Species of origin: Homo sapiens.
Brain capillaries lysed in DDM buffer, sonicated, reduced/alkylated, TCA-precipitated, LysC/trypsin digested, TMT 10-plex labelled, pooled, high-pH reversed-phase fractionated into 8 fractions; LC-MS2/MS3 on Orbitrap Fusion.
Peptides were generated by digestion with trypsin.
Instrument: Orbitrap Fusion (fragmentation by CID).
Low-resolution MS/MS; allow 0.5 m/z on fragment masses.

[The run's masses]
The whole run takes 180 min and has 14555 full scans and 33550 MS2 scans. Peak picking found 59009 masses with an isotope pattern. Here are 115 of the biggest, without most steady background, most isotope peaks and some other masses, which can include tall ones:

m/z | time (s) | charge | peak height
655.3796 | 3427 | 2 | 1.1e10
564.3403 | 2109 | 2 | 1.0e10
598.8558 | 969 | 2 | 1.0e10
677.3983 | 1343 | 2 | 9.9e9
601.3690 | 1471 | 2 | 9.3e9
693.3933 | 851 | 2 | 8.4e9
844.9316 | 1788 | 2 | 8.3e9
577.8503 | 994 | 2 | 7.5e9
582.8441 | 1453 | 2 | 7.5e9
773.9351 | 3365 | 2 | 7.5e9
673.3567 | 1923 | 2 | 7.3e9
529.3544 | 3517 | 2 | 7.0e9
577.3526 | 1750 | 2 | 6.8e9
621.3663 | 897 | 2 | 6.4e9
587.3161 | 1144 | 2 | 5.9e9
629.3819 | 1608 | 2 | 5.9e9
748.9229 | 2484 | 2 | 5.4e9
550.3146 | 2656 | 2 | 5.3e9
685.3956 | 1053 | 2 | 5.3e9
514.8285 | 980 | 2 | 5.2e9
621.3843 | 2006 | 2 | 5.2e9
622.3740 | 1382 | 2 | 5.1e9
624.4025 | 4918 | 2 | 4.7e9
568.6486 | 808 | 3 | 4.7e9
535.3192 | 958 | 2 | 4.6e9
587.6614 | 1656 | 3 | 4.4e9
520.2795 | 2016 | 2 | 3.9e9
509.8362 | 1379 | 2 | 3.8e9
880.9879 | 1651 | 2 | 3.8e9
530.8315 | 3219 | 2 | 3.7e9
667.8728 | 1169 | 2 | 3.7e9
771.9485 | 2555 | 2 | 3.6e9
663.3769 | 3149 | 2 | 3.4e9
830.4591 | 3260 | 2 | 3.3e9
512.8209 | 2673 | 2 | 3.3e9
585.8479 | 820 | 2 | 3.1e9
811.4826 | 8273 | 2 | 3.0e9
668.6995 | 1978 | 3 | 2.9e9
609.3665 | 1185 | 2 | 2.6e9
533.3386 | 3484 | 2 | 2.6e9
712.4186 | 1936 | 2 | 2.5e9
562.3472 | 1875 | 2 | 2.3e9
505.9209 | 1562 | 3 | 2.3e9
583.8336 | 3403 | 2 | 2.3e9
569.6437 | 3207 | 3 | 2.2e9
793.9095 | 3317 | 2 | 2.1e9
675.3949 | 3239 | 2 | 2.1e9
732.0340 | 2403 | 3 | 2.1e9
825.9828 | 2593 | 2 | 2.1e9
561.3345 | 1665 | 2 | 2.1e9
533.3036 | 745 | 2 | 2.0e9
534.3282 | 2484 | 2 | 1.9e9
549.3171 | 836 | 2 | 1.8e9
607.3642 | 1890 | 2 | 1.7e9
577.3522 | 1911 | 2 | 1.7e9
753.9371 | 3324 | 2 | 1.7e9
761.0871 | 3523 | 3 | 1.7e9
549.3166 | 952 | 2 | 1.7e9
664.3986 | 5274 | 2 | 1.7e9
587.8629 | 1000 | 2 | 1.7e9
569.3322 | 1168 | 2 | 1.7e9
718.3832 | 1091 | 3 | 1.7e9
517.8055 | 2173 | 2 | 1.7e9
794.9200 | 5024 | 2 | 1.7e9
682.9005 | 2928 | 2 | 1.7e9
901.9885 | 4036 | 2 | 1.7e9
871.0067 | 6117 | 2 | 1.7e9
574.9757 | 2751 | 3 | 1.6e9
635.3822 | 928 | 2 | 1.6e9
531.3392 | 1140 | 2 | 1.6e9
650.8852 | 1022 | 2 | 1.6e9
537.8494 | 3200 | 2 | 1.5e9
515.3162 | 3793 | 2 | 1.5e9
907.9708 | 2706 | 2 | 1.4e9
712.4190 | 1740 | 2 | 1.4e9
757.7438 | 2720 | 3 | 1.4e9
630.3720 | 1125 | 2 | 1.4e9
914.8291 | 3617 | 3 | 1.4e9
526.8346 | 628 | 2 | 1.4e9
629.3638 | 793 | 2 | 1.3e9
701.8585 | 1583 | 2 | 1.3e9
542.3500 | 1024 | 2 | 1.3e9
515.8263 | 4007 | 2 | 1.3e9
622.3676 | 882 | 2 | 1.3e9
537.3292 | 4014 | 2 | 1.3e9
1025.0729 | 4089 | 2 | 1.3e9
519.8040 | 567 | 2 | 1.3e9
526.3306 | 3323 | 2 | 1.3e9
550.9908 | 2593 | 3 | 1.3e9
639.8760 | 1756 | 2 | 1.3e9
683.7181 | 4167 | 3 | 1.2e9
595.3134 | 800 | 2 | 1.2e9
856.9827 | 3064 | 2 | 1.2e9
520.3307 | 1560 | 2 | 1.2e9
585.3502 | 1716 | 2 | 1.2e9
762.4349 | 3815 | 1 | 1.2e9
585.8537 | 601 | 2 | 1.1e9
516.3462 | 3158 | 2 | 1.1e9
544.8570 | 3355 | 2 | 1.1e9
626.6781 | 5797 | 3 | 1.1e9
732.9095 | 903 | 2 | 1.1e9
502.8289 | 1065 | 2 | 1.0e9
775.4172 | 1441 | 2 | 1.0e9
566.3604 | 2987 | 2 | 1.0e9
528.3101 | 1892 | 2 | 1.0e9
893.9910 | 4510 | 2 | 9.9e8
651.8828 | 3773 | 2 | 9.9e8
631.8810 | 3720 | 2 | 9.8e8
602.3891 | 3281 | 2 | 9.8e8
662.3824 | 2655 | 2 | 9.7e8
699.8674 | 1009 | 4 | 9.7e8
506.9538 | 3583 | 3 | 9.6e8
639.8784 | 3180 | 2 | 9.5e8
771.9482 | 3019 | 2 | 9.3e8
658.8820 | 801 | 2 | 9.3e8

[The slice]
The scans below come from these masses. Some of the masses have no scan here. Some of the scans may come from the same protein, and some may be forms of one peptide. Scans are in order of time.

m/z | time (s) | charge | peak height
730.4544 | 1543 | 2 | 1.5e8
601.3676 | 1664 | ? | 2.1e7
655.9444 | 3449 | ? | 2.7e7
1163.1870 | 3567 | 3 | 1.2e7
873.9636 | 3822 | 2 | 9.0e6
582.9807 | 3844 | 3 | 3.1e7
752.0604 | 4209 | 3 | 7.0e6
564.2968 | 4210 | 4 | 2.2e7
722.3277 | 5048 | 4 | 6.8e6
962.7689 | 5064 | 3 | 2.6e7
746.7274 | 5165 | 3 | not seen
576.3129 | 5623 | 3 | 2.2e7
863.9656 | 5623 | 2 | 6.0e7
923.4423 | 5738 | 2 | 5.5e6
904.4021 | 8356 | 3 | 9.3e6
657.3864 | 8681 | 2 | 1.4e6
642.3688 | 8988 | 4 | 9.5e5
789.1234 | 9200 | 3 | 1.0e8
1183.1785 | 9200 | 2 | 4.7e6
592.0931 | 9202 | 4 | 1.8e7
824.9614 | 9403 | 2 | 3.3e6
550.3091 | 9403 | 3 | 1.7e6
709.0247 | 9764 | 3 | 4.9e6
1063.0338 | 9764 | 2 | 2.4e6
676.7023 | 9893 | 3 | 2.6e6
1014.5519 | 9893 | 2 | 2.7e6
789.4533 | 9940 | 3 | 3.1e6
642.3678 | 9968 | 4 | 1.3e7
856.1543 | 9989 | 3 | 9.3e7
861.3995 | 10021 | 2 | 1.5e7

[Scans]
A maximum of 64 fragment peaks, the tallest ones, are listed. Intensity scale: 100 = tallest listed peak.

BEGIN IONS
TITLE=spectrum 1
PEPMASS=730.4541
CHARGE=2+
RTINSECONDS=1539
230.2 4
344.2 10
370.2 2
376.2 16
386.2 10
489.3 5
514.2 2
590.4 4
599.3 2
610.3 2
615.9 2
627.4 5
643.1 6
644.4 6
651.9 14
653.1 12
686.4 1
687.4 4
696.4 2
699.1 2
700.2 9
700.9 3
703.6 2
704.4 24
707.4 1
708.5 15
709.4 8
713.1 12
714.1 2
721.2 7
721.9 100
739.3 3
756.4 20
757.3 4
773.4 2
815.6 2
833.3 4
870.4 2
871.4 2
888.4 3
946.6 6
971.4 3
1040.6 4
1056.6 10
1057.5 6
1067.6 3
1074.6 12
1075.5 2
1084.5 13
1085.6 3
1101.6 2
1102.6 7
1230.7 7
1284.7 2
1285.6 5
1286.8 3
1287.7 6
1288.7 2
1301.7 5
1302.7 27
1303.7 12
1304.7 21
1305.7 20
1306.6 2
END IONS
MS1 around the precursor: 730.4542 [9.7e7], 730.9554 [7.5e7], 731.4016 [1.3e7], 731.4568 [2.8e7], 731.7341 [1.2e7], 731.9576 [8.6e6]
Leading candidate: [+229.1629]-RQIENTLK[+229.1629], 99%
Source protein: Laminin subunit alpha-2 (LAMA2, P24043)
Peak annotations: y4 = 704.4, b4 = 756.4, y1 = 376.2, b7 = 1084.5, y7 = 1074.6, b1 = 386.2, a7 or y7-18 = 1056.6, y6 = 946.6, y2 = 489.3, b3 = 627.4, y3 = 590.4, y4-17 = 687.4, y5 = 833.3, b4 isotope = 757.3, b6 = 971.4, b7 isotope = 1085.6, b4-17 = 739.3, b7-17 = 1067.6, b2 = 514.2, b5 = 870.4, y7 isotope = 1075.5, a3 = 599.3, b3-17 = 610.3, y4-18 = 686.4

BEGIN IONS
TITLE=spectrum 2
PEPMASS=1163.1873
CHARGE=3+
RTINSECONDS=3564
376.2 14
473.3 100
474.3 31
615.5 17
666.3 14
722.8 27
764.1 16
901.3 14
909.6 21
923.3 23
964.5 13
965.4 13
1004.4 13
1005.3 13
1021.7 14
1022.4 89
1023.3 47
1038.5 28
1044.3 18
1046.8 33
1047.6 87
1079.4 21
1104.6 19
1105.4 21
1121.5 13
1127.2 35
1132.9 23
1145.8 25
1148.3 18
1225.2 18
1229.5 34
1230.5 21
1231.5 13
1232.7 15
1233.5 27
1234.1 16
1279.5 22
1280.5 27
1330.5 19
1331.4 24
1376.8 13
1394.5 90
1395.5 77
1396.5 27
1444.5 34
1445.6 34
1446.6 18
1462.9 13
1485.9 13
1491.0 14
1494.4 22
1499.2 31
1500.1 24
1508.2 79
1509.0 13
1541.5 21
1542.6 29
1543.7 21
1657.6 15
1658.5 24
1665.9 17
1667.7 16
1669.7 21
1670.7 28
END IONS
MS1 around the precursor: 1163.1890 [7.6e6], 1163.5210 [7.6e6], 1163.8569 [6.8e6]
Leading candidate: [+229.1629]-AC[+57.0215]NC[+57.0215]STVGSLDFQC[+57.0215]NVNTGQC[+57.0215]NC[+57.0215]HPK[+229.1629] selected as M+1, 25%; or [+229.1629]-AC[+57.0215]NC[+57.0215]STVGSLDFQ[+0.9840]C[+57.0215]NVNTGQC[+57.0215]NC[+57.0215]HPK[+229.1629], 20%; or [+229.1629]-AC[+57.0215]NC[+57.0215]STVGSLDFQC[+57.0215]N[+0.9840]VNTGQC[+57.0215]NC[+57.0215]HPK[+229.1629], 15%; or [+229.1629]-AC[+57.0215]NC[+57.0215]STVGSLDFQC[+57.0215]NVN[+0.9840]TGQC[+57.0215]NC[+57.0215]HPK[+229.1629], 15%
Source protein: Laminin subunit alpha-2 (LAMA2, P24043), if the peptide is right
Peak annotations, assuming the first: y2 = 473.3, b11 = 1394.5, b7 = 1022.4, b11 isotope = 1395.5, b7 isotope = 1023.3, y10 = 1444.5, y8 = 1229.5, y10 isotope = 1445.6, y15^2+ = 1046.8, y2 isotope = 474.3, y10^2+ = 722.8, y19^2+ = 1233.5, b6 = 923.3, b10 = 1279.5, y8 isotope = 1230.5, b12 = 1541.5, y13^2+ = 909.6, y11 = 1543.7, b13 = 1669.7, b8 = 1079.4, y16^2+ = 1104.6, y9 = 1330.5, y6 = 1044.3, y12 = 1657.6, y1 = 376.2, y14-18^2+ = 964.5, b7-18 = 1004.4, y22^2+ = 1376.8

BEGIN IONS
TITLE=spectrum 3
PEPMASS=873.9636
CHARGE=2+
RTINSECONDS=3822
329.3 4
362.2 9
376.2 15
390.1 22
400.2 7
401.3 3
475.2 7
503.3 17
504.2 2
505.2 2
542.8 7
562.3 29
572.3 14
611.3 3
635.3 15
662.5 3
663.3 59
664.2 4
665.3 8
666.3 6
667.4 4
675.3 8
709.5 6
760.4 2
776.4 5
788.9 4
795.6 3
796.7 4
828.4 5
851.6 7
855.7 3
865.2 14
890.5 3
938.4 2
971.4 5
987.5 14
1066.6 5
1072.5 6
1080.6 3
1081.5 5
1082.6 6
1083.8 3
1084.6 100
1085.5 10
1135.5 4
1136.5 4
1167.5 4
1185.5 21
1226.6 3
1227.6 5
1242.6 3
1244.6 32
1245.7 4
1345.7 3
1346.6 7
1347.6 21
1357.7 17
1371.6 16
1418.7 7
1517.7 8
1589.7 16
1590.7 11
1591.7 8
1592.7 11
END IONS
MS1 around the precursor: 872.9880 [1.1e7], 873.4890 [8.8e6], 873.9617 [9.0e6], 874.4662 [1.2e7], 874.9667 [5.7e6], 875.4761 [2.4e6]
Leading candidate: [+229.1629]-C[+57.0215]IC[+57.0215]PPNTIGEK[+229.1629], 99%
Source protein: Laminin subunit alpha-2 (LAMA2, P24043)
Peak annotations: y8 = 1084.6, b3 = 663.3, y9 = 1244.6, y3 = 562.3, b1 = 390.1, b8 = 1185.5, y10 = 1357.7, b2 = 503.3, b10 = 1371.6, y1 = 376.2, a3 = 635.3, parent-18^2+ = 865.2, y7 = 987.5, y8 isotope = 1085.5, a1 = 362.2, y4 = 675.3, y8^2+ = 542.8, a2 = 475.2, b7 = 1072.5, y5 = 776.4, y9-17 = 1227.6, b6 = 971.4, y8-18 = 1066.6, y9 isotope = 1245.7, b3 isotope = 664.2, b8-18 = 1167.5, y9-18 = 1226.6, b9 = 1242.6, y6 = 890.5, b4 = 760.4, y2 = 505.2, b2 isotope = 504.2

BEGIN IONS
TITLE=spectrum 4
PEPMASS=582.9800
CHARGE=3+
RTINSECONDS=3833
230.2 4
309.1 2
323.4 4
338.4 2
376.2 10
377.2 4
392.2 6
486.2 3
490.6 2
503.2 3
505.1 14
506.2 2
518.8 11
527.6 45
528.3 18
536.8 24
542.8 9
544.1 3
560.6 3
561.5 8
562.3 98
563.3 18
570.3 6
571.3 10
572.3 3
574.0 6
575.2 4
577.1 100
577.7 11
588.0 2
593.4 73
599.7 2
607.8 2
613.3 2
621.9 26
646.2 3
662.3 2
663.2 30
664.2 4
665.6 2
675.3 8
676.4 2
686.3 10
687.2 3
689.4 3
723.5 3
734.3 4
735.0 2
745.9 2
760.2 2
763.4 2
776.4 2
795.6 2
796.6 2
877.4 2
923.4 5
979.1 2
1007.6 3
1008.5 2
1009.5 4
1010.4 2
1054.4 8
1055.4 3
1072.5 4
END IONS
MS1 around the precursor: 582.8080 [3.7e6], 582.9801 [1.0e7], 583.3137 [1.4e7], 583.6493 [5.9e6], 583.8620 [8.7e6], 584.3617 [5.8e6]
Same neutral mass as scan 3, at another charge and at about the same time. The peaks in common include scan 3's b3, b7, y1, y2, y3, y4, y5 and y8^2+.
Leading candidate: [+229.1629]-C[+57.0215]IC[+57.0215]PPNTIGEK[+229.1629], 99%
Source protein: Laminin subunit alpha-2 (LAMA2, P24043)
Peak annotations: parent-18^3+ = 577.1, y3 = 562.3, b8^2+ = 593.4, b7-18^2+ = 527.6, b3 = 663.2, b9^2+ = 621.9, b7^2+ = 536.8, y3 isotope = 563.3, y2 = 505.1, b10^2+ = 686.3, y1 = 376.2, y8^2+ = 542.8, y4 = 675.3, b3 isotope = 664.2, b7 = 1072.5, b2 = 503.2, y5 = 776.4, y4 isotope = 676.4, y2 isotope = 506.2

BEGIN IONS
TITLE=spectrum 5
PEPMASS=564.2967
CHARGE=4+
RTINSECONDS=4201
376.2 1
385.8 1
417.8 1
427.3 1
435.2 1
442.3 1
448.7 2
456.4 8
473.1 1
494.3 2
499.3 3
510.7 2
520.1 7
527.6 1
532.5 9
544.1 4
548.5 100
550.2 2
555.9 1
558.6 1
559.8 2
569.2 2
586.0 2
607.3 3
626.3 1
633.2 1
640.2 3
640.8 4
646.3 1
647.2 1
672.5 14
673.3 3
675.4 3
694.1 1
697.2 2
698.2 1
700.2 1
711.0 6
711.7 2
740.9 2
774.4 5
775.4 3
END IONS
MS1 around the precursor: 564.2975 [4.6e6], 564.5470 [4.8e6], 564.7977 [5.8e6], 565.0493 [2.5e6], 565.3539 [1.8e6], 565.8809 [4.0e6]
Leading candidate: [+229.1629]-GIVFQHPEIVAHM[+15.9949]DLM[+15.9949]R, 99%
Source protein: Laminin subunit alpha-2 (LAMA2, P24043)
Peak annotations: y11^2+ = 672.5, b6^2+ = 456.4, b11^2+ = 711.0, b5 = 774.4, b5 isotope = 775.4, b3 = 499.3, b10^2+ = 675.4, y5 = 697.2, y4 = 550.2, y5 isotope = 698.2

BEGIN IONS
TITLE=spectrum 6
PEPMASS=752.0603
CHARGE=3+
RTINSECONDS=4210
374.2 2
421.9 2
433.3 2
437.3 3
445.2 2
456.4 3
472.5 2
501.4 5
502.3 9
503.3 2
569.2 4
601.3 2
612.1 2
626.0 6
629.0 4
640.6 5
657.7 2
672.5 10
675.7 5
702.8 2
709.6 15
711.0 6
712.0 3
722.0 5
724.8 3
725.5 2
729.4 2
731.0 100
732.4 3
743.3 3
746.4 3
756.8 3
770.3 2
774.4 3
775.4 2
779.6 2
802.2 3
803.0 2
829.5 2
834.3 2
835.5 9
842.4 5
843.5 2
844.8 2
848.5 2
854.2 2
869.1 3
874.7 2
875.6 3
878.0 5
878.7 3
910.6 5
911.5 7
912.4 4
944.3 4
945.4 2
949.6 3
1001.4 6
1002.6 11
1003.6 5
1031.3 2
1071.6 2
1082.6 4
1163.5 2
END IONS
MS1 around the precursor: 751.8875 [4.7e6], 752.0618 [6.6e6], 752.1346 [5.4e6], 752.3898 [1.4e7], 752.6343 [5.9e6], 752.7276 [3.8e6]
Same neutral mass as scan 5, at another charge and at about the same time. The peaks in common include scan 5's b5, b11^2+ and y11^2+.
Leading candidate: [+229.1629]-GIVFQHPEIVAHM[+15.9949]DLM[+15.9949]R, 95%
Source protein: Laminin subunit alpha-2 (LAMA2, P24043)
Peak annotations: y11^2+ = 672.5, y8^2+ = 502.3, b6 = 911.5, b9^2+ = 626.0, b11^2+ = 711.0, b14^2+ = 910.6, b6 isotope = 912.4, b5 = 774.4

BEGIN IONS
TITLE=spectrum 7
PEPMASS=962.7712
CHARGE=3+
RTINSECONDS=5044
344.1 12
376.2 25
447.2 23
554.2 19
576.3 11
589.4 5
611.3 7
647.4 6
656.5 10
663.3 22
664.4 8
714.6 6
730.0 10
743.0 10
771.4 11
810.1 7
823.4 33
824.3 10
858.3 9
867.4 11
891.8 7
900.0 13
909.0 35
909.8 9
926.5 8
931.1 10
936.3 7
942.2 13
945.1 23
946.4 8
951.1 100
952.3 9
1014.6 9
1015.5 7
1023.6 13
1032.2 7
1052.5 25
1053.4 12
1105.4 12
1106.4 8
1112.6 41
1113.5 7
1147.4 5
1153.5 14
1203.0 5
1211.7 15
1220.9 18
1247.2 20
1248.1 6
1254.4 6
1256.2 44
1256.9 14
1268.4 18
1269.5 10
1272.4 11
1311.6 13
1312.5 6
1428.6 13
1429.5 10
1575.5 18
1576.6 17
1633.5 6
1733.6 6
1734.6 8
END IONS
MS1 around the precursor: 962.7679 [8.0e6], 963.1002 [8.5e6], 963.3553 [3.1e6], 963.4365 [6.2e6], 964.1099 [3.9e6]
Leading candidate: [+229.1629]-NPLGC[+57.0215]SSC[+57.0215]YC[+57.0215]FGTTTQC[+57.0215]SEAK[+229.1629], 99%
Source protein: Laminin subunit alpha-2 (LAMA2, P24043)
Peak annotations: b20^2+ = 1256.2, b17^2+ = 1112.6, b14-18^2+ = 909.0, y5 = 823.4, y7 = 1052.5, y1 = 376.2, y2 = 447.2, y4 = 663.3, b3 = 554.2, b19^2+ = 1220.9, b9 = 1268.4, b11 = 1575.5, b11 isotope = 1576.6, y8 = 1153.5, b10 = 1428.6, y10 = 1311.6, b16-18^2+ = 1023.6, b1 = 344.1, y7 isotope = 1053.4, b8 = 1105.4, y3 = 576.3, y20^2+ = 1272.4, b5 = 771.4, b13^2+ = 867.4, b10 isotope = 1429.5, y5 isotope = 824.3, b9 isotope = 1269.5, y11^2+ = 730.0, y10^2+ = 656.5, b6 = 858.3, b13 isotope = 1734.6, y4 isotope = 664.4, b8 isotope = 1106.4, b4 = 611.3, y13^2+ = 891.8, y12^2+ = 810.1, b13 = 1733.6, y10 isotope = 1312.5, b10^2+ = 714.6, y10-18^2+ = 647.4, y9 = 1254.4

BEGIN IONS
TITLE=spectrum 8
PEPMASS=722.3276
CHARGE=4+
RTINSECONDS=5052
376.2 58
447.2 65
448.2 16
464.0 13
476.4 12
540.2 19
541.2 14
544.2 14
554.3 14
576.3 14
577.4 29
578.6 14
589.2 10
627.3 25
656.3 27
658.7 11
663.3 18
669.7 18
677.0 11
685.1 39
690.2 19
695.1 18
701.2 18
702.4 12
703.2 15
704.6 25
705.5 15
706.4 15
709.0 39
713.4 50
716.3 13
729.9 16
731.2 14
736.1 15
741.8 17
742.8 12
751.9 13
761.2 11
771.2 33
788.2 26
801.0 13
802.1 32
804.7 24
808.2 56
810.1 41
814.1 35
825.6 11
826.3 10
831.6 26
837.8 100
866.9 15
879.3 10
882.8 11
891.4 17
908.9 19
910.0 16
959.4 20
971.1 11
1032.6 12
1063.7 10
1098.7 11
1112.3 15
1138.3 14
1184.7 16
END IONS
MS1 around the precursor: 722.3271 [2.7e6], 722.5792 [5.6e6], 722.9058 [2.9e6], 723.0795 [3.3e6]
The same neutral mass as scan 7, in a different charge state and at about the same time. Shared peaks include that scan's y1, y2, y3, y4, y10^2+, y11^2+, y12^2+ and y13^2+.
Leading candidate: [+229.1629]-NPLGC[+57.0215]SSC[+57.0215]YC[+57.0215]FGTTTQC[+57.0215]SEAK[+229.1629], 99%
Source protein: Laminin subunit alpha-2 (LAMA2, P24043)
Peak annotations: y2 = 447.2, y1 = 376.2, y12^2+ = 810.1, b5 = 771.2, y8^2+ = 577.4, y10^2+ = 656.3, b11^2+ = 788.2, y4 = 663.3, y13^2+ = 891.4, y2 isotope = 448.2, y11^2+ = 729.9, b17^2+ = 1112.3, b3 = 554.3, y3 = 576.3, y17^2+ = 1138.3, b16^2+ = 1032.6, y6^2+ = 476.4

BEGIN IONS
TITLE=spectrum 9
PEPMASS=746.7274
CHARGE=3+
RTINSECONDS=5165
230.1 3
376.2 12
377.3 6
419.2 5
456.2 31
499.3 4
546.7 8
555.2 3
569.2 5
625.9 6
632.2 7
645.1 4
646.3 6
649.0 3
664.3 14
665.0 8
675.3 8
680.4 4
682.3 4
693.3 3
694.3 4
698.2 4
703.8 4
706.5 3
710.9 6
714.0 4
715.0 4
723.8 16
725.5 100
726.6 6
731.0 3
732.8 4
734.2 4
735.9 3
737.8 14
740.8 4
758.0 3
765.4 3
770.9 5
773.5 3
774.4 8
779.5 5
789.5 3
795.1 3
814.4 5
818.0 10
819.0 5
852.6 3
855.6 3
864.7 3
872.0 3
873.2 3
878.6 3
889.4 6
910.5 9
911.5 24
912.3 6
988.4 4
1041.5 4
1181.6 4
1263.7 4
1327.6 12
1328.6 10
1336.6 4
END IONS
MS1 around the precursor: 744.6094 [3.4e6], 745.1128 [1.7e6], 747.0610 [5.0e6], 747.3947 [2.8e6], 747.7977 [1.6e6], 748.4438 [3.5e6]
Against scan 5, the neutral mass is about 16.00 Da lighter. The peaks in common include scan 5's b3, b5, b6^2+, b10^2+ and b11^2+. Moved by the same mass, divided by the ion's charge: scan 5's y11^2+ to 664.3.
Leading candidate: [+229.1629]-GIVFQHPEIVAHM[+15.9949]DLMR, 98%
Source protein: Laminin subunit alpha-2 (LAMA2, P24043)
Peak annotations: b6^2+ = 456.2, b6 = 911.5, y12-18^2+ = 723.8, y11^2+ = 664.3, y11 = 1327.6, y11 isotope = 1328.6, b14^2+ = 910.5, b10^2+ = 675.3, b5 = 774.4, b9^2+ = 625.9, y7 = 889.4, b11^2+ = 710.9, b6 isotope = 912.3, b4 = 646.3, y3 = 419.2, b12^2+ = 779.5, y12^2+ = 732.8, y8 = 988.4, b3 = 499.3

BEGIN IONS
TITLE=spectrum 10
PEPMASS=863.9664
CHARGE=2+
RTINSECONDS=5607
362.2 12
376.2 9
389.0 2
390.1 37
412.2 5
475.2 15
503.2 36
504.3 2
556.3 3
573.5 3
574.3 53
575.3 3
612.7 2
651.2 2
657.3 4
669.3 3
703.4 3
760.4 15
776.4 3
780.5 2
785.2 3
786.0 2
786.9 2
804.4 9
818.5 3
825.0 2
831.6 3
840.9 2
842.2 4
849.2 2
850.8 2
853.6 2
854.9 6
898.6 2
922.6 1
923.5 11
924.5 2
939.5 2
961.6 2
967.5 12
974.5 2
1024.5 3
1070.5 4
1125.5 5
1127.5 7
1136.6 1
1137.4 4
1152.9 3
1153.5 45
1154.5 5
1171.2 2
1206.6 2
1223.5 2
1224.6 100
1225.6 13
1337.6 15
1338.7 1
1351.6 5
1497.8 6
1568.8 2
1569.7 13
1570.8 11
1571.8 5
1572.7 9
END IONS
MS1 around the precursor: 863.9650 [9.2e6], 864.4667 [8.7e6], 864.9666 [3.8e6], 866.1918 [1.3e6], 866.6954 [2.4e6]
Leading candidate: [+229.1629]-C[+57.0215]LPGFYGEPTK[+229.1629], 99%
Source protein: Laminin subunit alpha-2 (LAMA2, P24043)
Peak annotations: y9 = 1224.6, y3 = 574.3, b8 = 1153.5, b1 = 390.1, b2 = 503.2, y10 = 1337.6, y5 = 760.4, a2 = 475.2, y9 isotope = 1225.6, b6 = 967.5, a1 = 362.2, y6 = 923.5, b5 = 804.4, y1 = 376.2, y8 = 1127.5, parent-18^2+ = 854.9, b8 isotope = 1154.5, b10 = 1351.6, a8 = 1125.5, y7 = 1070.5, b4 = 657.3, b7 = 1024.5, a5 = 776.4, y10^2+ = 669.3, y3 isotope = 575.3, y3-18 = 556.3, y4 = 703.4, y9-18 = 1206.6, y9^2+ = 612.7, b2 isotope = 504.3, y6 isotope = 924.5, y10 isotope = 1338.7

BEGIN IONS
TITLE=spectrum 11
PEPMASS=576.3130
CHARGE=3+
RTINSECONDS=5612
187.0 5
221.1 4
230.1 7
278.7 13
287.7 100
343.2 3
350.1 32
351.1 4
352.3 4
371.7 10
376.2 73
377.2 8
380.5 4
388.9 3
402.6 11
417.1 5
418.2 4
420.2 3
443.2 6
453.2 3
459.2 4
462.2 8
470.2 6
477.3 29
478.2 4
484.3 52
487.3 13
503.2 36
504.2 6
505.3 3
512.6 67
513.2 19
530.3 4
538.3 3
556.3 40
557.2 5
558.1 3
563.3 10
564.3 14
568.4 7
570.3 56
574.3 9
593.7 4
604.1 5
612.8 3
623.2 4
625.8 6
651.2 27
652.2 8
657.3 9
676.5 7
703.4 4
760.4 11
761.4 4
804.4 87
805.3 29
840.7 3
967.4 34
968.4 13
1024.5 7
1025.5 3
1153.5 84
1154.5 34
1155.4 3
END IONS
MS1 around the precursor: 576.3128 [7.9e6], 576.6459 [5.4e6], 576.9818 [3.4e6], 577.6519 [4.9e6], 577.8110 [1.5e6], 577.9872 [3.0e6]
Same neutral mass as scan 10, at another charge and at about the same time. Shared peaks include scan 10's b6, b7, b8, y1, y3, y4, y5 and y9^2+.
Leading candidate: [+229.1629]-C[+57.0215]LPGFYGEPTK[+229.1629], 99%
Source protein: Laminin subunit alpha-2 (LAMA2, P24043)
Peak annotations: y3^2+ = 287.7, b5 = 804.4, b8 = 1153.5, y1 = 376.2, b7^2+ = 512.6, parent-18^3+ = 570.3, b6^2+ = 484.3, b2 = 503.2, b6 = 967.4, b8 isotope = 1154.5, b5 isotope = 805.3, y2 = 477.3, y8^2+ = 564.3, b6 isotope = 968.4, y5 = 760.4, b5^2+ = 402.6, y5-18^2+ = 371.7, y3 = 574.3, b4 = 657.3, y1 isotope = 377.2, y6^2+ = 462.2, b7 = 1024.5, b10^2+ = 676.5, b9^2+ = 625.8, b2 isotope = 504.2, y2-18 = 459.2, y2 isotope = 478.2, y4 = 703.4, y5 isotope = 761.4, b7 isotope = 1025.5, y9^2+ = 612.8, y6-18^2+ = 453.2

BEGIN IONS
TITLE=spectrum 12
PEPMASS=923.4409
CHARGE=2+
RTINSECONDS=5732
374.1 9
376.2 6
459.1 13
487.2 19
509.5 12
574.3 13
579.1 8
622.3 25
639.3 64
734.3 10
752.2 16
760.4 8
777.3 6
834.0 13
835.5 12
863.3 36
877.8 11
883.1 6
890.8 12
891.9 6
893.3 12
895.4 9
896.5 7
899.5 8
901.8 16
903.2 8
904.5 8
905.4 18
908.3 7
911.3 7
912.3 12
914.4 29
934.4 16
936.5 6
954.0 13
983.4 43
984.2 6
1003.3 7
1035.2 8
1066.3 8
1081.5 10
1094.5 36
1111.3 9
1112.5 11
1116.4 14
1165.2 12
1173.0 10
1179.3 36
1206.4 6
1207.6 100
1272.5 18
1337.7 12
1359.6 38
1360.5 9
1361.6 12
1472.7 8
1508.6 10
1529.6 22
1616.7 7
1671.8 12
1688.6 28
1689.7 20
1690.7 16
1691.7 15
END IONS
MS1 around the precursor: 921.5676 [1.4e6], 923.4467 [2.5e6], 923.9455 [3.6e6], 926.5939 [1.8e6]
Leading candidate: [+229.1629]-SGLSC[+57.0215]EAC[+57.0215]LPGFYR, 99%
Source protein: Laminin subunit alpha-2 (LAMA2, P24043)
Peak annotations: b9 = 1207.6, y5 = 639.3, y8 = 983.4, y11 = 1359.6, b6 = 863.3, b8 = 1094.5, parent-18^2+ = 914.4, y5-17 = 622.3, y13 = 1529.6, b3 = 487.2, y10 = 1272.5, b7 = 934.4, b4 = 574.3, a3 = 459.1, y7 = 912.3, b11 = 1361.6, b13 = 1671.8, a6 = 835.5, y9 = 1112.5, b5 = 734.3, b12 = 1508.6, y7-17 = 895.4, b2 = 374.1, y11 isotope = 1360.5, y12 = 1472.7

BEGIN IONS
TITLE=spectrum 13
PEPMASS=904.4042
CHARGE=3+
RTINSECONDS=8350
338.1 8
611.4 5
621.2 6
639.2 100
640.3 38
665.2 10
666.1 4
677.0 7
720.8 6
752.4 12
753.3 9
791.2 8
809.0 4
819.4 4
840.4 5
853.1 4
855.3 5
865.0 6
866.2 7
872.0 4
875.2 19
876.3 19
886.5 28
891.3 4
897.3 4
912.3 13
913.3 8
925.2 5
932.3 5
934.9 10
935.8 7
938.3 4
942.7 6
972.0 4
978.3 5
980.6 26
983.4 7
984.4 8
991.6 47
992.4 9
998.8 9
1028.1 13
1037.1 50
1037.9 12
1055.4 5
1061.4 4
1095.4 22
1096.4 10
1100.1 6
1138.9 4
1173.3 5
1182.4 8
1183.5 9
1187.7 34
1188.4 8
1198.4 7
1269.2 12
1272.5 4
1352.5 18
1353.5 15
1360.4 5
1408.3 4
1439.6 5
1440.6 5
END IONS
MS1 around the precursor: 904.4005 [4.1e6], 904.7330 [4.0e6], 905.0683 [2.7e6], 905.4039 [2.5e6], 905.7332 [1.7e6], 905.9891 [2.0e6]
Against scan 12, the neutral mass is about 865.32 Da heavier. The peaks in common include scan 12's y5, y7, y8 and y10. Shifted by that mass: that scan's b3 to 1352.5 (b10 here), b4 to 1439.6 (b11 here).
Leading candidate: [+229.1629]-C[+57.0215]DC[+57.0215]PLGYSGLSC[+57.0215]EAC[+57.0215]LPGFYR, 99%
Source protein: Laminin subunit alpha-2 (LAMA2, P24043)
Peak annotations: y5 = 639.2, b16^2+ = 1037.1, y5 isotope = 640.3, b19^2+ = 1187.7, b15^2+ = 980.6, b5 = 875.2, b10 = 1352.5, b10 isotope = 1353.5, b16-18^2+ = 1028.1, y7 = 912.3, y6 = 752.4, b20^2+ = 1269.2, b3 = 665.2, b12-18^2+ = 791.2, b8 = 1182.4, y2 = 338.1, y7 isotope = 913.3, y8 = 983.4, b13^2+ = 865.0, y5-18 = 621.2, b11 isotope = 1440.6, b11 = 1439.6, b6 = 932.3, y10 = 1272.5, b14-18^2+ = 891.3, y14^2+ = 809.0, b3 isotope = 666.1

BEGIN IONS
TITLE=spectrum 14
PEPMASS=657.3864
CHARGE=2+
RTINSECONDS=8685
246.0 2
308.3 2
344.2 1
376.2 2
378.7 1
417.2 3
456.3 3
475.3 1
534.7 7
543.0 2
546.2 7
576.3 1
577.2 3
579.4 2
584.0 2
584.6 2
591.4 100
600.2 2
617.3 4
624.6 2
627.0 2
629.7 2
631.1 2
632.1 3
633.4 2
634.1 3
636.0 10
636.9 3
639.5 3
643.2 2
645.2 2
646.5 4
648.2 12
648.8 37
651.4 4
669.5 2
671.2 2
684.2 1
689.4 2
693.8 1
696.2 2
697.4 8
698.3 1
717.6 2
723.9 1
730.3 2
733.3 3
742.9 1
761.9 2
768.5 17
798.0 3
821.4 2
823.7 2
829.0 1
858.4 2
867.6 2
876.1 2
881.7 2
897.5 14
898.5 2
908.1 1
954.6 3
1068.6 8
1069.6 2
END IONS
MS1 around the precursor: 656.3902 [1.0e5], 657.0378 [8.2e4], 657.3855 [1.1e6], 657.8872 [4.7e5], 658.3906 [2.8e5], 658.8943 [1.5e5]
Leading candidate: [+229.1629]-LIQLAEGNLN, 99%
Source protein: Laminin subunit alpha-2 (LAMA2, P24043)
Peak annotations: parent-18^2+ = 648.8, b5 = 768.5, b6 = 897.5, b8 = 1068.6, b4 = 697.4, y5 = 546.2, y6 = 617.3, b7 = 954.6, b2 = 456.3, y4 = 417.2, y8 = 858.4, y7 = 730.3, b8 isotope = 1069.6, b6 isotope = 898.5, a4 = 669.5, b4 isotope = 698.3

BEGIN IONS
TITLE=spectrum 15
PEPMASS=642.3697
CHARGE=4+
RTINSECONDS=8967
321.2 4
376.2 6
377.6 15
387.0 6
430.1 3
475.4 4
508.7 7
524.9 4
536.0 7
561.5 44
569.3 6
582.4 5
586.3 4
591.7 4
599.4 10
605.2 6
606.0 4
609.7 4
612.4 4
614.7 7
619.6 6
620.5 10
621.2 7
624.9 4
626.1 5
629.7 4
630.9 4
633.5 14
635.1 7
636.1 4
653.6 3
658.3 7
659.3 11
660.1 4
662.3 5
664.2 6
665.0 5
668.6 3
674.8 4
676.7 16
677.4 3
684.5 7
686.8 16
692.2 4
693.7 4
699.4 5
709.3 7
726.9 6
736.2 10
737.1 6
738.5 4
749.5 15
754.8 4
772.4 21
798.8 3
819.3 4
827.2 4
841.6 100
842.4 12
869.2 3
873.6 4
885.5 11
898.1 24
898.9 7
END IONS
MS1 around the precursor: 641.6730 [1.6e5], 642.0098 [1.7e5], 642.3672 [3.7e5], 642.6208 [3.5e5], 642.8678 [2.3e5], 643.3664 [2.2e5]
Leading candidate: [+229.1629]-AEQTILPLVDEALQHTTTK[+229.1629], 90%
Source protein: Laminin subunit alpha-2 (LAMA2, P24043)
Peak annotations: y13^2+ = 841.6, y13^3+ = 561.5, y14^2+ = 898.1, b5 = 772.4, y10^2+ = 686.8, b6 = 885.5, b4 = 659.3, y9-18^2+ = 620.5, y14^3+ = 599.4, y11^2+ = 736.2, y1 = 376.2, b4 isotope = 660.1

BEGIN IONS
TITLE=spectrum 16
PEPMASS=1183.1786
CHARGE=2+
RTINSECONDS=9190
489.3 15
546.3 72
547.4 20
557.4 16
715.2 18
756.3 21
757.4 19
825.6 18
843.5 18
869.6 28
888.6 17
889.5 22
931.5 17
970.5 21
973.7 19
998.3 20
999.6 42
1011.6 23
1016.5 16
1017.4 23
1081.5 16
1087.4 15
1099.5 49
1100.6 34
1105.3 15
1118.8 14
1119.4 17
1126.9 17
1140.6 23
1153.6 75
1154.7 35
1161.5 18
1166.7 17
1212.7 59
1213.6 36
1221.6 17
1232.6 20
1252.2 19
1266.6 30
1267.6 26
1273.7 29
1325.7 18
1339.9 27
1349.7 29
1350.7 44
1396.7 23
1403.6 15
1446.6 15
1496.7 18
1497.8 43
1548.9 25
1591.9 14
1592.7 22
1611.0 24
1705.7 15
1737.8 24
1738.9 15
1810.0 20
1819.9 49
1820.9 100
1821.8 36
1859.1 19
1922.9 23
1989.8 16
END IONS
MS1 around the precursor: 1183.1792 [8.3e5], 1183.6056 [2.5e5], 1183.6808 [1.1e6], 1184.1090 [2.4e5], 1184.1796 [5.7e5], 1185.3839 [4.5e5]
Leading candidate: [+229.1629]-DVLAQITELHQNLDGLK[+229.1629], 99%
Source protein: Laminin subunit alpha-2 (LAMA2, P24043)
Peak annotations: y8 = 1153.6, y3 = 546.3, b9 = 1212.7, b8 = 1099.5, b14 = 1819.9, b9 isotope = 1213.6, y8 isotope = 1154.7, b8 isotope = 1100.6, y9 = 1266.6, b10 = 1349.7, b6 or y13^2+ = 869.6, y9 isotope = 1267.6, y13 = 1737.8, b7 = 970.5, b5 = 756.3, y3 isotope = 547.4, y11 = 1496.7, y6 = 888.6, b8-18 = 1081.5, y7 = 1016.5, y13 isotope = 1738.9, y2 = 489.3, b12 or y12-18 = 1591.9

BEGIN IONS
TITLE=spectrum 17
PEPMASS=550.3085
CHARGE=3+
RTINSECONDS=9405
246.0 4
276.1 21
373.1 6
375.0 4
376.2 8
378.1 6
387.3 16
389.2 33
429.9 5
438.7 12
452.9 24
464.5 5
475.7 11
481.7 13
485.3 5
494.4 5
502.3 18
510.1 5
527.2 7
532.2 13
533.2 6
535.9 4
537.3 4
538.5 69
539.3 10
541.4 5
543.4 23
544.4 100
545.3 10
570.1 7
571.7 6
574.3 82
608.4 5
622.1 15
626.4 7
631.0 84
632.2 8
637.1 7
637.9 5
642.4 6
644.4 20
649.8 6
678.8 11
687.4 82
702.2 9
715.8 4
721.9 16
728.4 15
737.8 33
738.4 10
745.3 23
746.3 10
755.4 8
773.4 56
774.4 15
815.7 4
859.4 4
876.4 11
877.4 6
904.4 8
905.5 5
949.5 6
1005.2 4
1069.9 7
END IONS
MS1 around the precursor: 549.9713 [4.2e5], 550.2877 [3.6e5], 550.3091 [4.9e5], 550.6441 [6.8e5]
Leading candidate: [+229.1629]-TLVTEMNELLTR, 99%
Source protein: Laminin subunit alpha-2 (LAMA2, P24043)
Peak annotations: parent-18^3+ = 544.4, b9^2+ = 631.0, b10^2+ = 687.4, b8^2+ = 574.3, b5 = 773.4, b11^2+ = 737.8, y3 = 389.2, b6^2+ = 452.9, b3 = 543.4, y6 = 745.3, y2 = 276.1, b4 = 644.4, y4 = 502.3, b5^2+ = 387.3, y6-17 = 728.4, b5 isotope = 774.4, y7^2+ = 438.7, b10-18^2+ or b10-17^2+ = 678.8, y7 = 876.4, y6 isotope = 746.3, b5-18 = 755.4, b6 = 904.4, b4-18 = 626.4, y7 isotope = 877.4, y6^2+ = 373.1, y4-17 = 485.3, b6 isotope = 905.5, y7-17 = 859.4

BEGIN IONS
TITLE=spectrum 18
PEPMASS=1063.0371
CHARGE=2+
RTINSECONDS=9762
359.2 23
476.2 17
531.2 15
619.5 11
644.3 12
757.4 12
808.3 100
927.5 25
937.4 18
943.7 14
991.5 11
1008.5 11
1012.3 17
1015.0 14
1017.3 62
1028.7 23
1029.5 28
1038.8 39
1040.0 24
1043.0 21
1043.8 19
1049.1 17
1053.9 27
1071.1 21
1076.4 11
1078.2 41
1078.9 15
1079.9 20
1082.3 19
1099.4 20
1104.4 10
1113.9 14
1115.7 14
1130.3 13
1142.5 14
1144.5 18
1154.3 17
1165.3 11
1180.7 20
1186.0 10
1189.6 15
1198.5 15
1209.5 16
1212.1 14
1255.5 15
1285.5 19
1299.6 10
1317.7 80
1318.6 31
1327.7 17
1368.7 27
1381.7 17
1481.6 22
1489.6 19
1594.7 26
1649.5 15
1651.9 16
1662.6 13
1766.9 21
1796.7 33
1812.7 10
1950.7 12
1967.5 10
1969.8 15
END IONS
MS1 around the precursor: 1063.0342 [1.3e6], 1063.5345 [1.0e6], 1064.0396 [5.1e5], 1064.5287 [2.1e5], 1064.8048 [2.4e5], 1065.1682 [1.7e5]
Leading candidate: [+229.1629]-VFC[+57.0215]GDEC[+57.0215]TGLLLGDLAR, 99%
Source protein: Laminin subunit alpha-2 (LAMA2, P24043)
Peak annotations: b5 = 808.3, y12 = 1317.7, y16 = 1796.7, y12 isotope = 1318.6, parent-18^2+ = 1053.9, b10 = 1368.7, b12 = 1594.7, y9 = 927.5, y3 = 359.2, y10 = 1028.7, b11 = 1481.6, b14 = 1766.9, y14 = 1489.6, b6 = 937.4, b2 = 476.2, y5 = 531.2, b8 = 1198.5, b9 = 1255.5, y6 = 644.3, y7 = 757.4, y12-18 = 1299.6

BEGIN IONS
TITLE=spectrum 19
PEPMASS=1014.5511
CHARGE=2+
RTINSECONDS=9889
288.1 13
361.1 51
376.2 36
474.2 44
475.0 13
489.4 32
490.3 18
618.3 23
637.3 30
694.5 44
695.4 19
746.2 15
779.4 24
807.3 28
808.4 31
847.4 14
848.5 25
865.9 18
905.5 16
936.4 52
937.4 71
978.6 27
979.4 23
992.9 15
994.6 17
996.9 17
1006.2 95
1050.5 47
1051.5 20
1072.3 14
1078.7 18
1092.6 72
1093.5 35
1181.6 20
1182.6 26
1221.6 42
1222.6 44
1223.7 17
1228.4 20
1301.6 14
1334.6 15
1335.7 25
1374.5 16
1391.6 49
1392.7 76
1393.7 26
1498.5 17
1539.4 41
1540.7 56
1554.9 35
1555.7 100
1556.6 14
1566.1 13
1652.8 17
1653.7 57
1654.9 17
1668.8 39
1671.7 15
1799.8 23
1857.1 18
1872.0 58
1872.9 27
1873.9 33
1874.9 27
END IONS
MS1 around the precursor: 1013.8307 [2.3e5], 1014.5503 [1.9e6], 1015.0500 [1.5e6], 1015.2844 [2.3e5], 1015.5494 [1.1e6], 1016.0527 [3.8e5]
Leading candidate: [+229.1629]-MLYGLENMTQELK[+229.1629], 99%
Source protein: Laminin subunit alpha-2 (LAMA2, P24043)
Peak annotations: b10-18 = 1392.7, y7 = 1092.6, b6 = 936.4, b1 = 361.1, y10 = 1391.6, b7 = 1050.5, b2 = 474.2, b4 = 694.5, y8 = 1221.6, b11 = 1539.4, y1 = 376.2, y7 isotope = 1093.5, y11 = 1554.9, y2 = 489.4, b3 = 637.3, b5 = 807.3, y6 = 978.6, a5 = 779.4, y3 = 618.3, b8 = 1181.6, b7 isotope = 1051.5, b4 isotope = 695.4, b12 = 1652.8, y9 = 1334.6, y4 = 746.2, y5 = 847.4, b2 isotope = 475.0

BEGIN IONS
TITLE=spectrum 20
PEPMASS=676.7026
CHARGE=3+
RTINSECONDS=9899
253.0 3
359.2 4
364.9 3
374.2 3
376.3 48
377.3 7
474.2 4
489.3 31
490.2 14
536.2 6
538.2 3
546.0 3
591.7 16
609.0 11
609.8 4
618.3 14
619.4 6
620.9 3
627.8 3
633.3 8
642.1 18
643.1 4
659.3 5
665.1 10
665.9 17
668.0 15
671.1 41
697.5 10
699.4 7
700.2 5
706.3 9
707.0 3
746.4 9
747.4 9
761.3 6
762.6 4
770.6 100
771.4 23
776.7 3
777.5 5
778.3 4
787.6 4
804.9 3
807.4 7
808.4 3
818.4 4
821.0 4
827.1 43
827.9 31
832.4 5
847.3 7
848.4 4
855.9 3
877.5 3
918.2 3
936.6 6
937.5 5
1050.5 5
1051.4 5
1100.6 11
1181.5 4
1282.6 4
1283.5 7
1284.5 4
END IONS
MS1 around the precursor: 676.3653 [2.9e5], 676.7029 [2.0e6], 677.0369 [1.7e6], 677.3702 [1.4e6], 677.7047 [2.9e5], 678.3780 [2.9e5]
The same neutral mass as scan 19, in a different charge state and at about the same time. The peaks in common include that scan's b2, b5, b7, b8, y1, y2, y3 and y4.
Leading candidate: [+229.1629]-MLYGLENMTQELK[+229.1629], 99%
Source protein: Laminin subunit alpha-2 (LAMA2, P24043)
Peak annotations: b11^2+ = 770.6, y1 = 376.3, b12^2+ = 827.1, y2 = 489.3, b9^2+ = 642.1, b8^2+ = 591.7, y9^2+ = 668.0, y3 = 618.3, y2 isotope = 490.2, b10^2+ = 706.3, y4 = 746.4, b9-18^2+ or b9-17^2+ = 633.3, y1 isotope = 377.3, b5 = 807.4, b11-18^2+ = 761.3, b7 = 1050.5, b8 = 1181.5, b2 = 474.2, y1-17 = 359.2, b9 = 1282.6, b5 isotope = 808.4

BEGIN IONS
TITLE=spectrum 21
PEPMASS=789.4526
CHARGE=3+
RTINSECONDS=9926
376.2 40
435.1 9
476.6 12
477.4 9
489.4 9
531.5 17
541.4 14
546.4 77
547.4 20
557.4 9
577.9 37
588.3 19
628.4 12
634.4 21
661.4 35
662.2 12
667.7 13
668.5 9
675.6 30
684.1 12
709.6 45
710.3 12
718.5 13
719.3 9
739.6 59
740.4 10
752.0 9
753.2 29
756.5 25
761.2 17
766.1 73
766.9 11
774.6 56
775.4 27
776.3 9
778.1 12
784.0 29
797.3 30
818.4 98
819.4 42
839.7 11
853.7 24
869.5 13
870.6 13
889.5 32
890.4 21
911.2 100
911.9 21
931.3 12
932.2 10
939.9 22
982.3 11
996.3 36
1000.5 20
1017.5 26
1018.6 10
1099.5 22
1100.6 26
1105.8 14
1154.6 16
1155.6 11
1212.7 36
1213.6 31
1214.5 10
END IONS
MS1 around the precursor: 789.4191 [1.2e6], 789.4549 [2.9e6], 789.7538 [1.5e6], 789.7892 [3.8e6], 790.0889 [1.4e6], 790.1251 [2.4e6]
Against scan 16, this peptide measures about 0.99 Da heavier. Shared peaks include that scan's b8, b9, y2 and y3.
Leading candidate: [+229.1629]-DVLAQITELHQN[+0.9840]LDGLK[+229.1629], 95%
Source protein: Laminin subunit alpha-2 (LAMA2, P24043)
Peak annotations: b14^2+ = 911.2, y3 = 546.4, b11^2+ = 739.6, y5 = 774.6, y1 = 376.2, y8^2+ = 577.9, b9 = 1212.7, b16^2+ = 996.3, y4 = 661.4, y6 = 889.5, b9 isotope = 1213.6, b10^2+ = 675.6, y5 isotope = 775.4, y7 = 1017.5, b5 or y5-18 = 756.5, b13^2+ = 853.7, b15^2+ = 939.9, b8 = 1099.5, y9^2+ = 634.4, y6 isotope = 890.4, y3 isotope = 547.4, y7-17 = 1000.5, y8 = 1154.6, b8-18^2+ = 541.4, b6 = 869.5, y4 isotope = 662.2, b4 = 628.4, y8 isotope = 1155.6, y7 isotope = 1018.6, y2 = 489.4, b3 = 557.4

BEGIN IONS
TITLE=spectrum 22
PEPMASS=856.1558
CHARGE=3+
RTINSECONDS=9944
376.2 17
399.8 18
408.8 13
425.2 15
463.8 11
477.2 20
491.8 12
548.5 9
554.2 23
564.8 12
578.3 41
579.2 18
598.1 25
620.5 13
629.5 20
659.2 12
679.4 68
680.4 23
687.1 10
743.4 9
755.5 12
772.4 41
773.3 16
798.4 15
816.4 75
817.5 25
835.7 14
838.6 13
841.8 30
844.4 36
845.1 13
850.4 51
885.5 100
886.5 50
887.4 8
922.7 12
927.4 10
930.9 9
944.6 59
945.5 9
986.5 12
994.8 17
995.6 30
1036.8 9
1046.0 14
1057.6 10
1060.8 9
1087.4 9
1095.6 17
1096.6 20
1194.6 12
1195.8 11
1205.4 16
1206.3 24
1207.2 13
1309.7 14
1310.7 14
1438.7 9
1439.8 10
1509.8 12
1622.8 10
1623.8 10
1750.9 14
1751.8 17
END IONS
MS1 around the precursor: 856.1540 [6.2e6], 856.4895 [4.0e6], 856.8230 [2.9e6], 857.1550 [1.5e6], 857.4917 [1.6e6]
The same neutral mass as scan 15, in a different charge state, but 16 min later. Shared peaks include that scan's b4, b5, b6, y1, y10^2+ and y13^2+.
Leading candidate: [+229.1629]-AEQTILPLVDEALQHTTTK[+229.1629], 99%
Source protein: Laminin subunit alpha-2 (LAMA2, P24043)
Peak annotations: b6 = 885.5, y5 = 816.4, y4 = 679.4, b15^2+ or y6 = 944.6, parent-18^3+ = 850.4, b6 isotope = 886.5, b5 = 772.4, y3 = 578.3, y13^2+ = 841.8, b9^2+ = 598.1, y5 isotope = 817.5, y4 isotope = 680.4, y9^2+ = 629.5, y2 = 477.2, y3 isotope = 579.2, b14 isotope = 1751.8, y1 = 376.2, b8 = 1095.6, b5 isotope = 773.3, y5-18 = 798.4, b17^2+ = 1046.0, b10 = 1309.7, b14 = 1750.9, y5^2+ = 408.8, b12 = 1509.8, b9 = 1194.6, b16-17^2+ or b16-18^2+ = 986.5, y8^2+ = 564.8, b4 = 659.2, b12^2+ = 755.5, b9 isotope = 1195.8, b13 = 1622.8, b13 isotope = 1623.8, b11 isotope = 1439.8, y7 = 1057.6, y6-17 = 927.4, y10^2+ = 687.1, b11 = 1438.7

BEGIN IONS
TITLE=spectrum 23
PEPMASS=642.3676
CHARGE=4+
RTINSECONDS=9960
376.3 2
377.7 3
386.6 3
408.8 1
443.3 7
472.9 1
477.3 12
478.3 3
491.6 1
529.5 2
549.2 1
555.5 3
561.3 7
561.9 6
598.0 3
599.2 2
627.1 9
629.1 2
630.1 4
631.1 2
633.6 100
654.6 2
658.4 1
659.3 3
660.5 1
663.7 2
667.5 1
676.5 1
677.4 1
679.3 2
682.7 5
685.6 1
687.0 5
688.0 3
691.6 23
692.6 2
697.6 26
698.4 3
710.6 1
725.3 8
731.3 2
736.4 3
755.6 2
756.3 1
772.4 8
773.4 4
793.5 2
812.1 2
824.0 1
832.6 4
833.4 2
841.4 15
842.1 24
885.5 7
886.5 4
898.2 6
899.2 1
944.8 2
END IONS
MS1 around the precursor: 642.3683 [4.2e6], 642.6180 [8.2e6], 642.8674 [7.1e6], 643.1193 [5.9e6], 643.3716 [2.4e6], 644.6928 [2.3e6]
Same neutral mass as scan 22, at another charge and at about the same time. Shared peaks include scan 22's b4, b5, b6, y1, y2, y10^2+ and y13^2+.
Leading candidate: [+229.1629]-AEQTILPLVDEALQHTTTK[+229.1629], 99%
Source protein: Laminin subunit alpha-2 (LAMA2, P24043)
Peak annotations: y13^2+ = 841.4, y2 = 477.3, b5 = 772.4, b6 = 885.5, y10^2+ = 687.0, b6 isotope = 886.5, b5 isotope = 773.4, y11^2+ = 736.4, b4 = 659.3, y2 isotope = 478.3, y1 = 376.3, b13^2+ = 812.1, b4 isotope = 660.5

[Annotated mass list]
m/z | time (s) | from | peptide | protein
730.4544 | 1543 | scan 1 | [+229.1629]-RQIENTLK[+229.1629] | LAMA2
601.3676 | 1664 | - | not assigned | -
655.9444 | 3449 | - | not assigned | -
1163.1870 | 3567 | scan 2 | [+229.1629]-AC[+57.0215]NC[+57.0215]STVGSLDFQC[+57.0215]NVNTGQC[+57.0215]NC[+57.0215]HPK[+229.1629] selected as M+1 (only a guess) | LAMA2, if the peptide is right
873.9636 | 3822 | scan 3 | [+229.1629]-C[+57.0215]IC[+57.0215]PPNTIGEK[+229.1629] | LAMA2
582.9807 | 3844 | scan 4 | [+229.1629]-C[+57.0215]IC[+57.0215]PPNTIGEK[+229.1629] | LAMA2
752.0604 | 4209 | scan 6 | [+229.1629]-GIVFQHPEIVAHM[+15.9949]DLM[+15.9949]R | LAMA2
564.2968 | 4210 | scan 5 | [+229.1629]-GIVFQHPEIVAHM[+15.9949]DLM[+15.9949]R | LAMA2
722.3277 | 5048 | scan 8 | [+229.1629]-NPLGC[+57.0215]SSC[+57.0215]YC[+57.0215]FGTTTQC[+57.0215]SEAK[+229.1629] | LAMA2
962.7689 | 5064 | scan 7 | [+229.1629]-NPLGC[+57.0215]SSC[+57.0215]YC[+57.0215]FGTTTQC[+57.0215]SEAK[+229.1629] | LAMA2
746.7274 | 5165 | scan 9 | [+229.1629]-GIVFQHPEIVAHM[+15.9949]DLMR | LAMA2
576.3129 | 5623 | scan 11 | [+229.1629]-C[+57.0215]LPGFYGEPTK[+229.1629] | LAMA2
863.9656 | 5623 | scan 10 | [+229.1629]-C[+57.0215]LPGFYGEPTK[+229.1629] | LAMA2
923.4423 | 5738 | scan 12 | [+229.1629]-SGLSC[+57.0215]EAC[+57.0215]LPGFYR | LAMA2
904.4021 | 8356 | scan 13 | [+229.1629]-C[+57.0215]DC[+57.0215]PLGYSGLSC[+57.0215]EAC[+57.0215]LPGFYR | LAMA2
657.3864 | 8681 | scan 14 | [+229.1629]-LIQLAEGNLN | LAMA2
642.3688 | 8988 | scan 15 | [+229.1629]-AEQTILPLVDEALQHTTTK[+229.1629] | LAMA2
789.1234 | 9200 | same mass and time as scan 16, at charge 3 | [+229.1629]-DVLAQITELHQNLDGLK[+229.1629] | LAMA2
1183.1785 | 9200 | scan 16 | [+229.1629]-DVLAQITELHQNLDGLK[+229.1629] | LAMA2
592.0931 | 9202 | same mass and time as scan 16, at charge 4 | [+229.1629]-DVLAQITELHQNLDGLK[+229.1629] | LAMA2
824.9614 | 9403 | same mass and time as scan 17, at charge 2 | [+229.1629]-TLVTEMNELLTR | LAMA2
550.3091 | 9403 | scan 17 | [+229.1629]-TLVTEMNELLTR | LAMA2
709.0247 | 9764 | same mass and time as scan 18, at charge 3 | [+229.1629]-VFC[+57.0215]GDEC[+57.0215]TGLLLGDLAR | LAMA2
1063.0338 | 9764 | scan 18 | [+229.1629]-VFC[+57.0215]GDEC[+57.0215]TGLLLGDLAR | LAMA2
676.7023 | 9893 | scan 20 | [+229.1629]-MLYGLENMTQELK[+229.1629] | LAMA2
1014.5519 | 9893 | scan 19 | [+229.1629]-MLYGLENMTQELK[+229.1629] | LAMA2
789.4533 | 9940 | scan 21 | [+229.1629]-DVLAQITELHQN[+0.9840]LDGLK[+229.1629] | LAMA2
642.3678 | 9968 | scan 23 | [+229.1629]-AEQTILPLVDEALQHTTTK[+229.1629] | LAMA2
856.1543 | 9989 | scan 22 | [+229.1629]-AEQTILPLVDEALQHTTTK[+229.1629] | LAMA2
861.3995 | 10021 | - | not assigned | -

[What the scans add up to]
- Scans 1, 3, 4, 5, 6, 7, 8, 9, 10, 11, 12, 13, 14, 15, 16, 17, 18, 19, 20, 21, 22 and 23: 13 peptides of Laminin subunit alpha-2 (LAMA2, P24043). These scans cover residues 788-798, 1030-1040, 1159-1179, 1190-1225, 1380-1400, 1572-1588, 1608-1620, 1632-1653, 1826-1833 and 2050-2066 of its 3122 residues. Scan 2 may belong here too.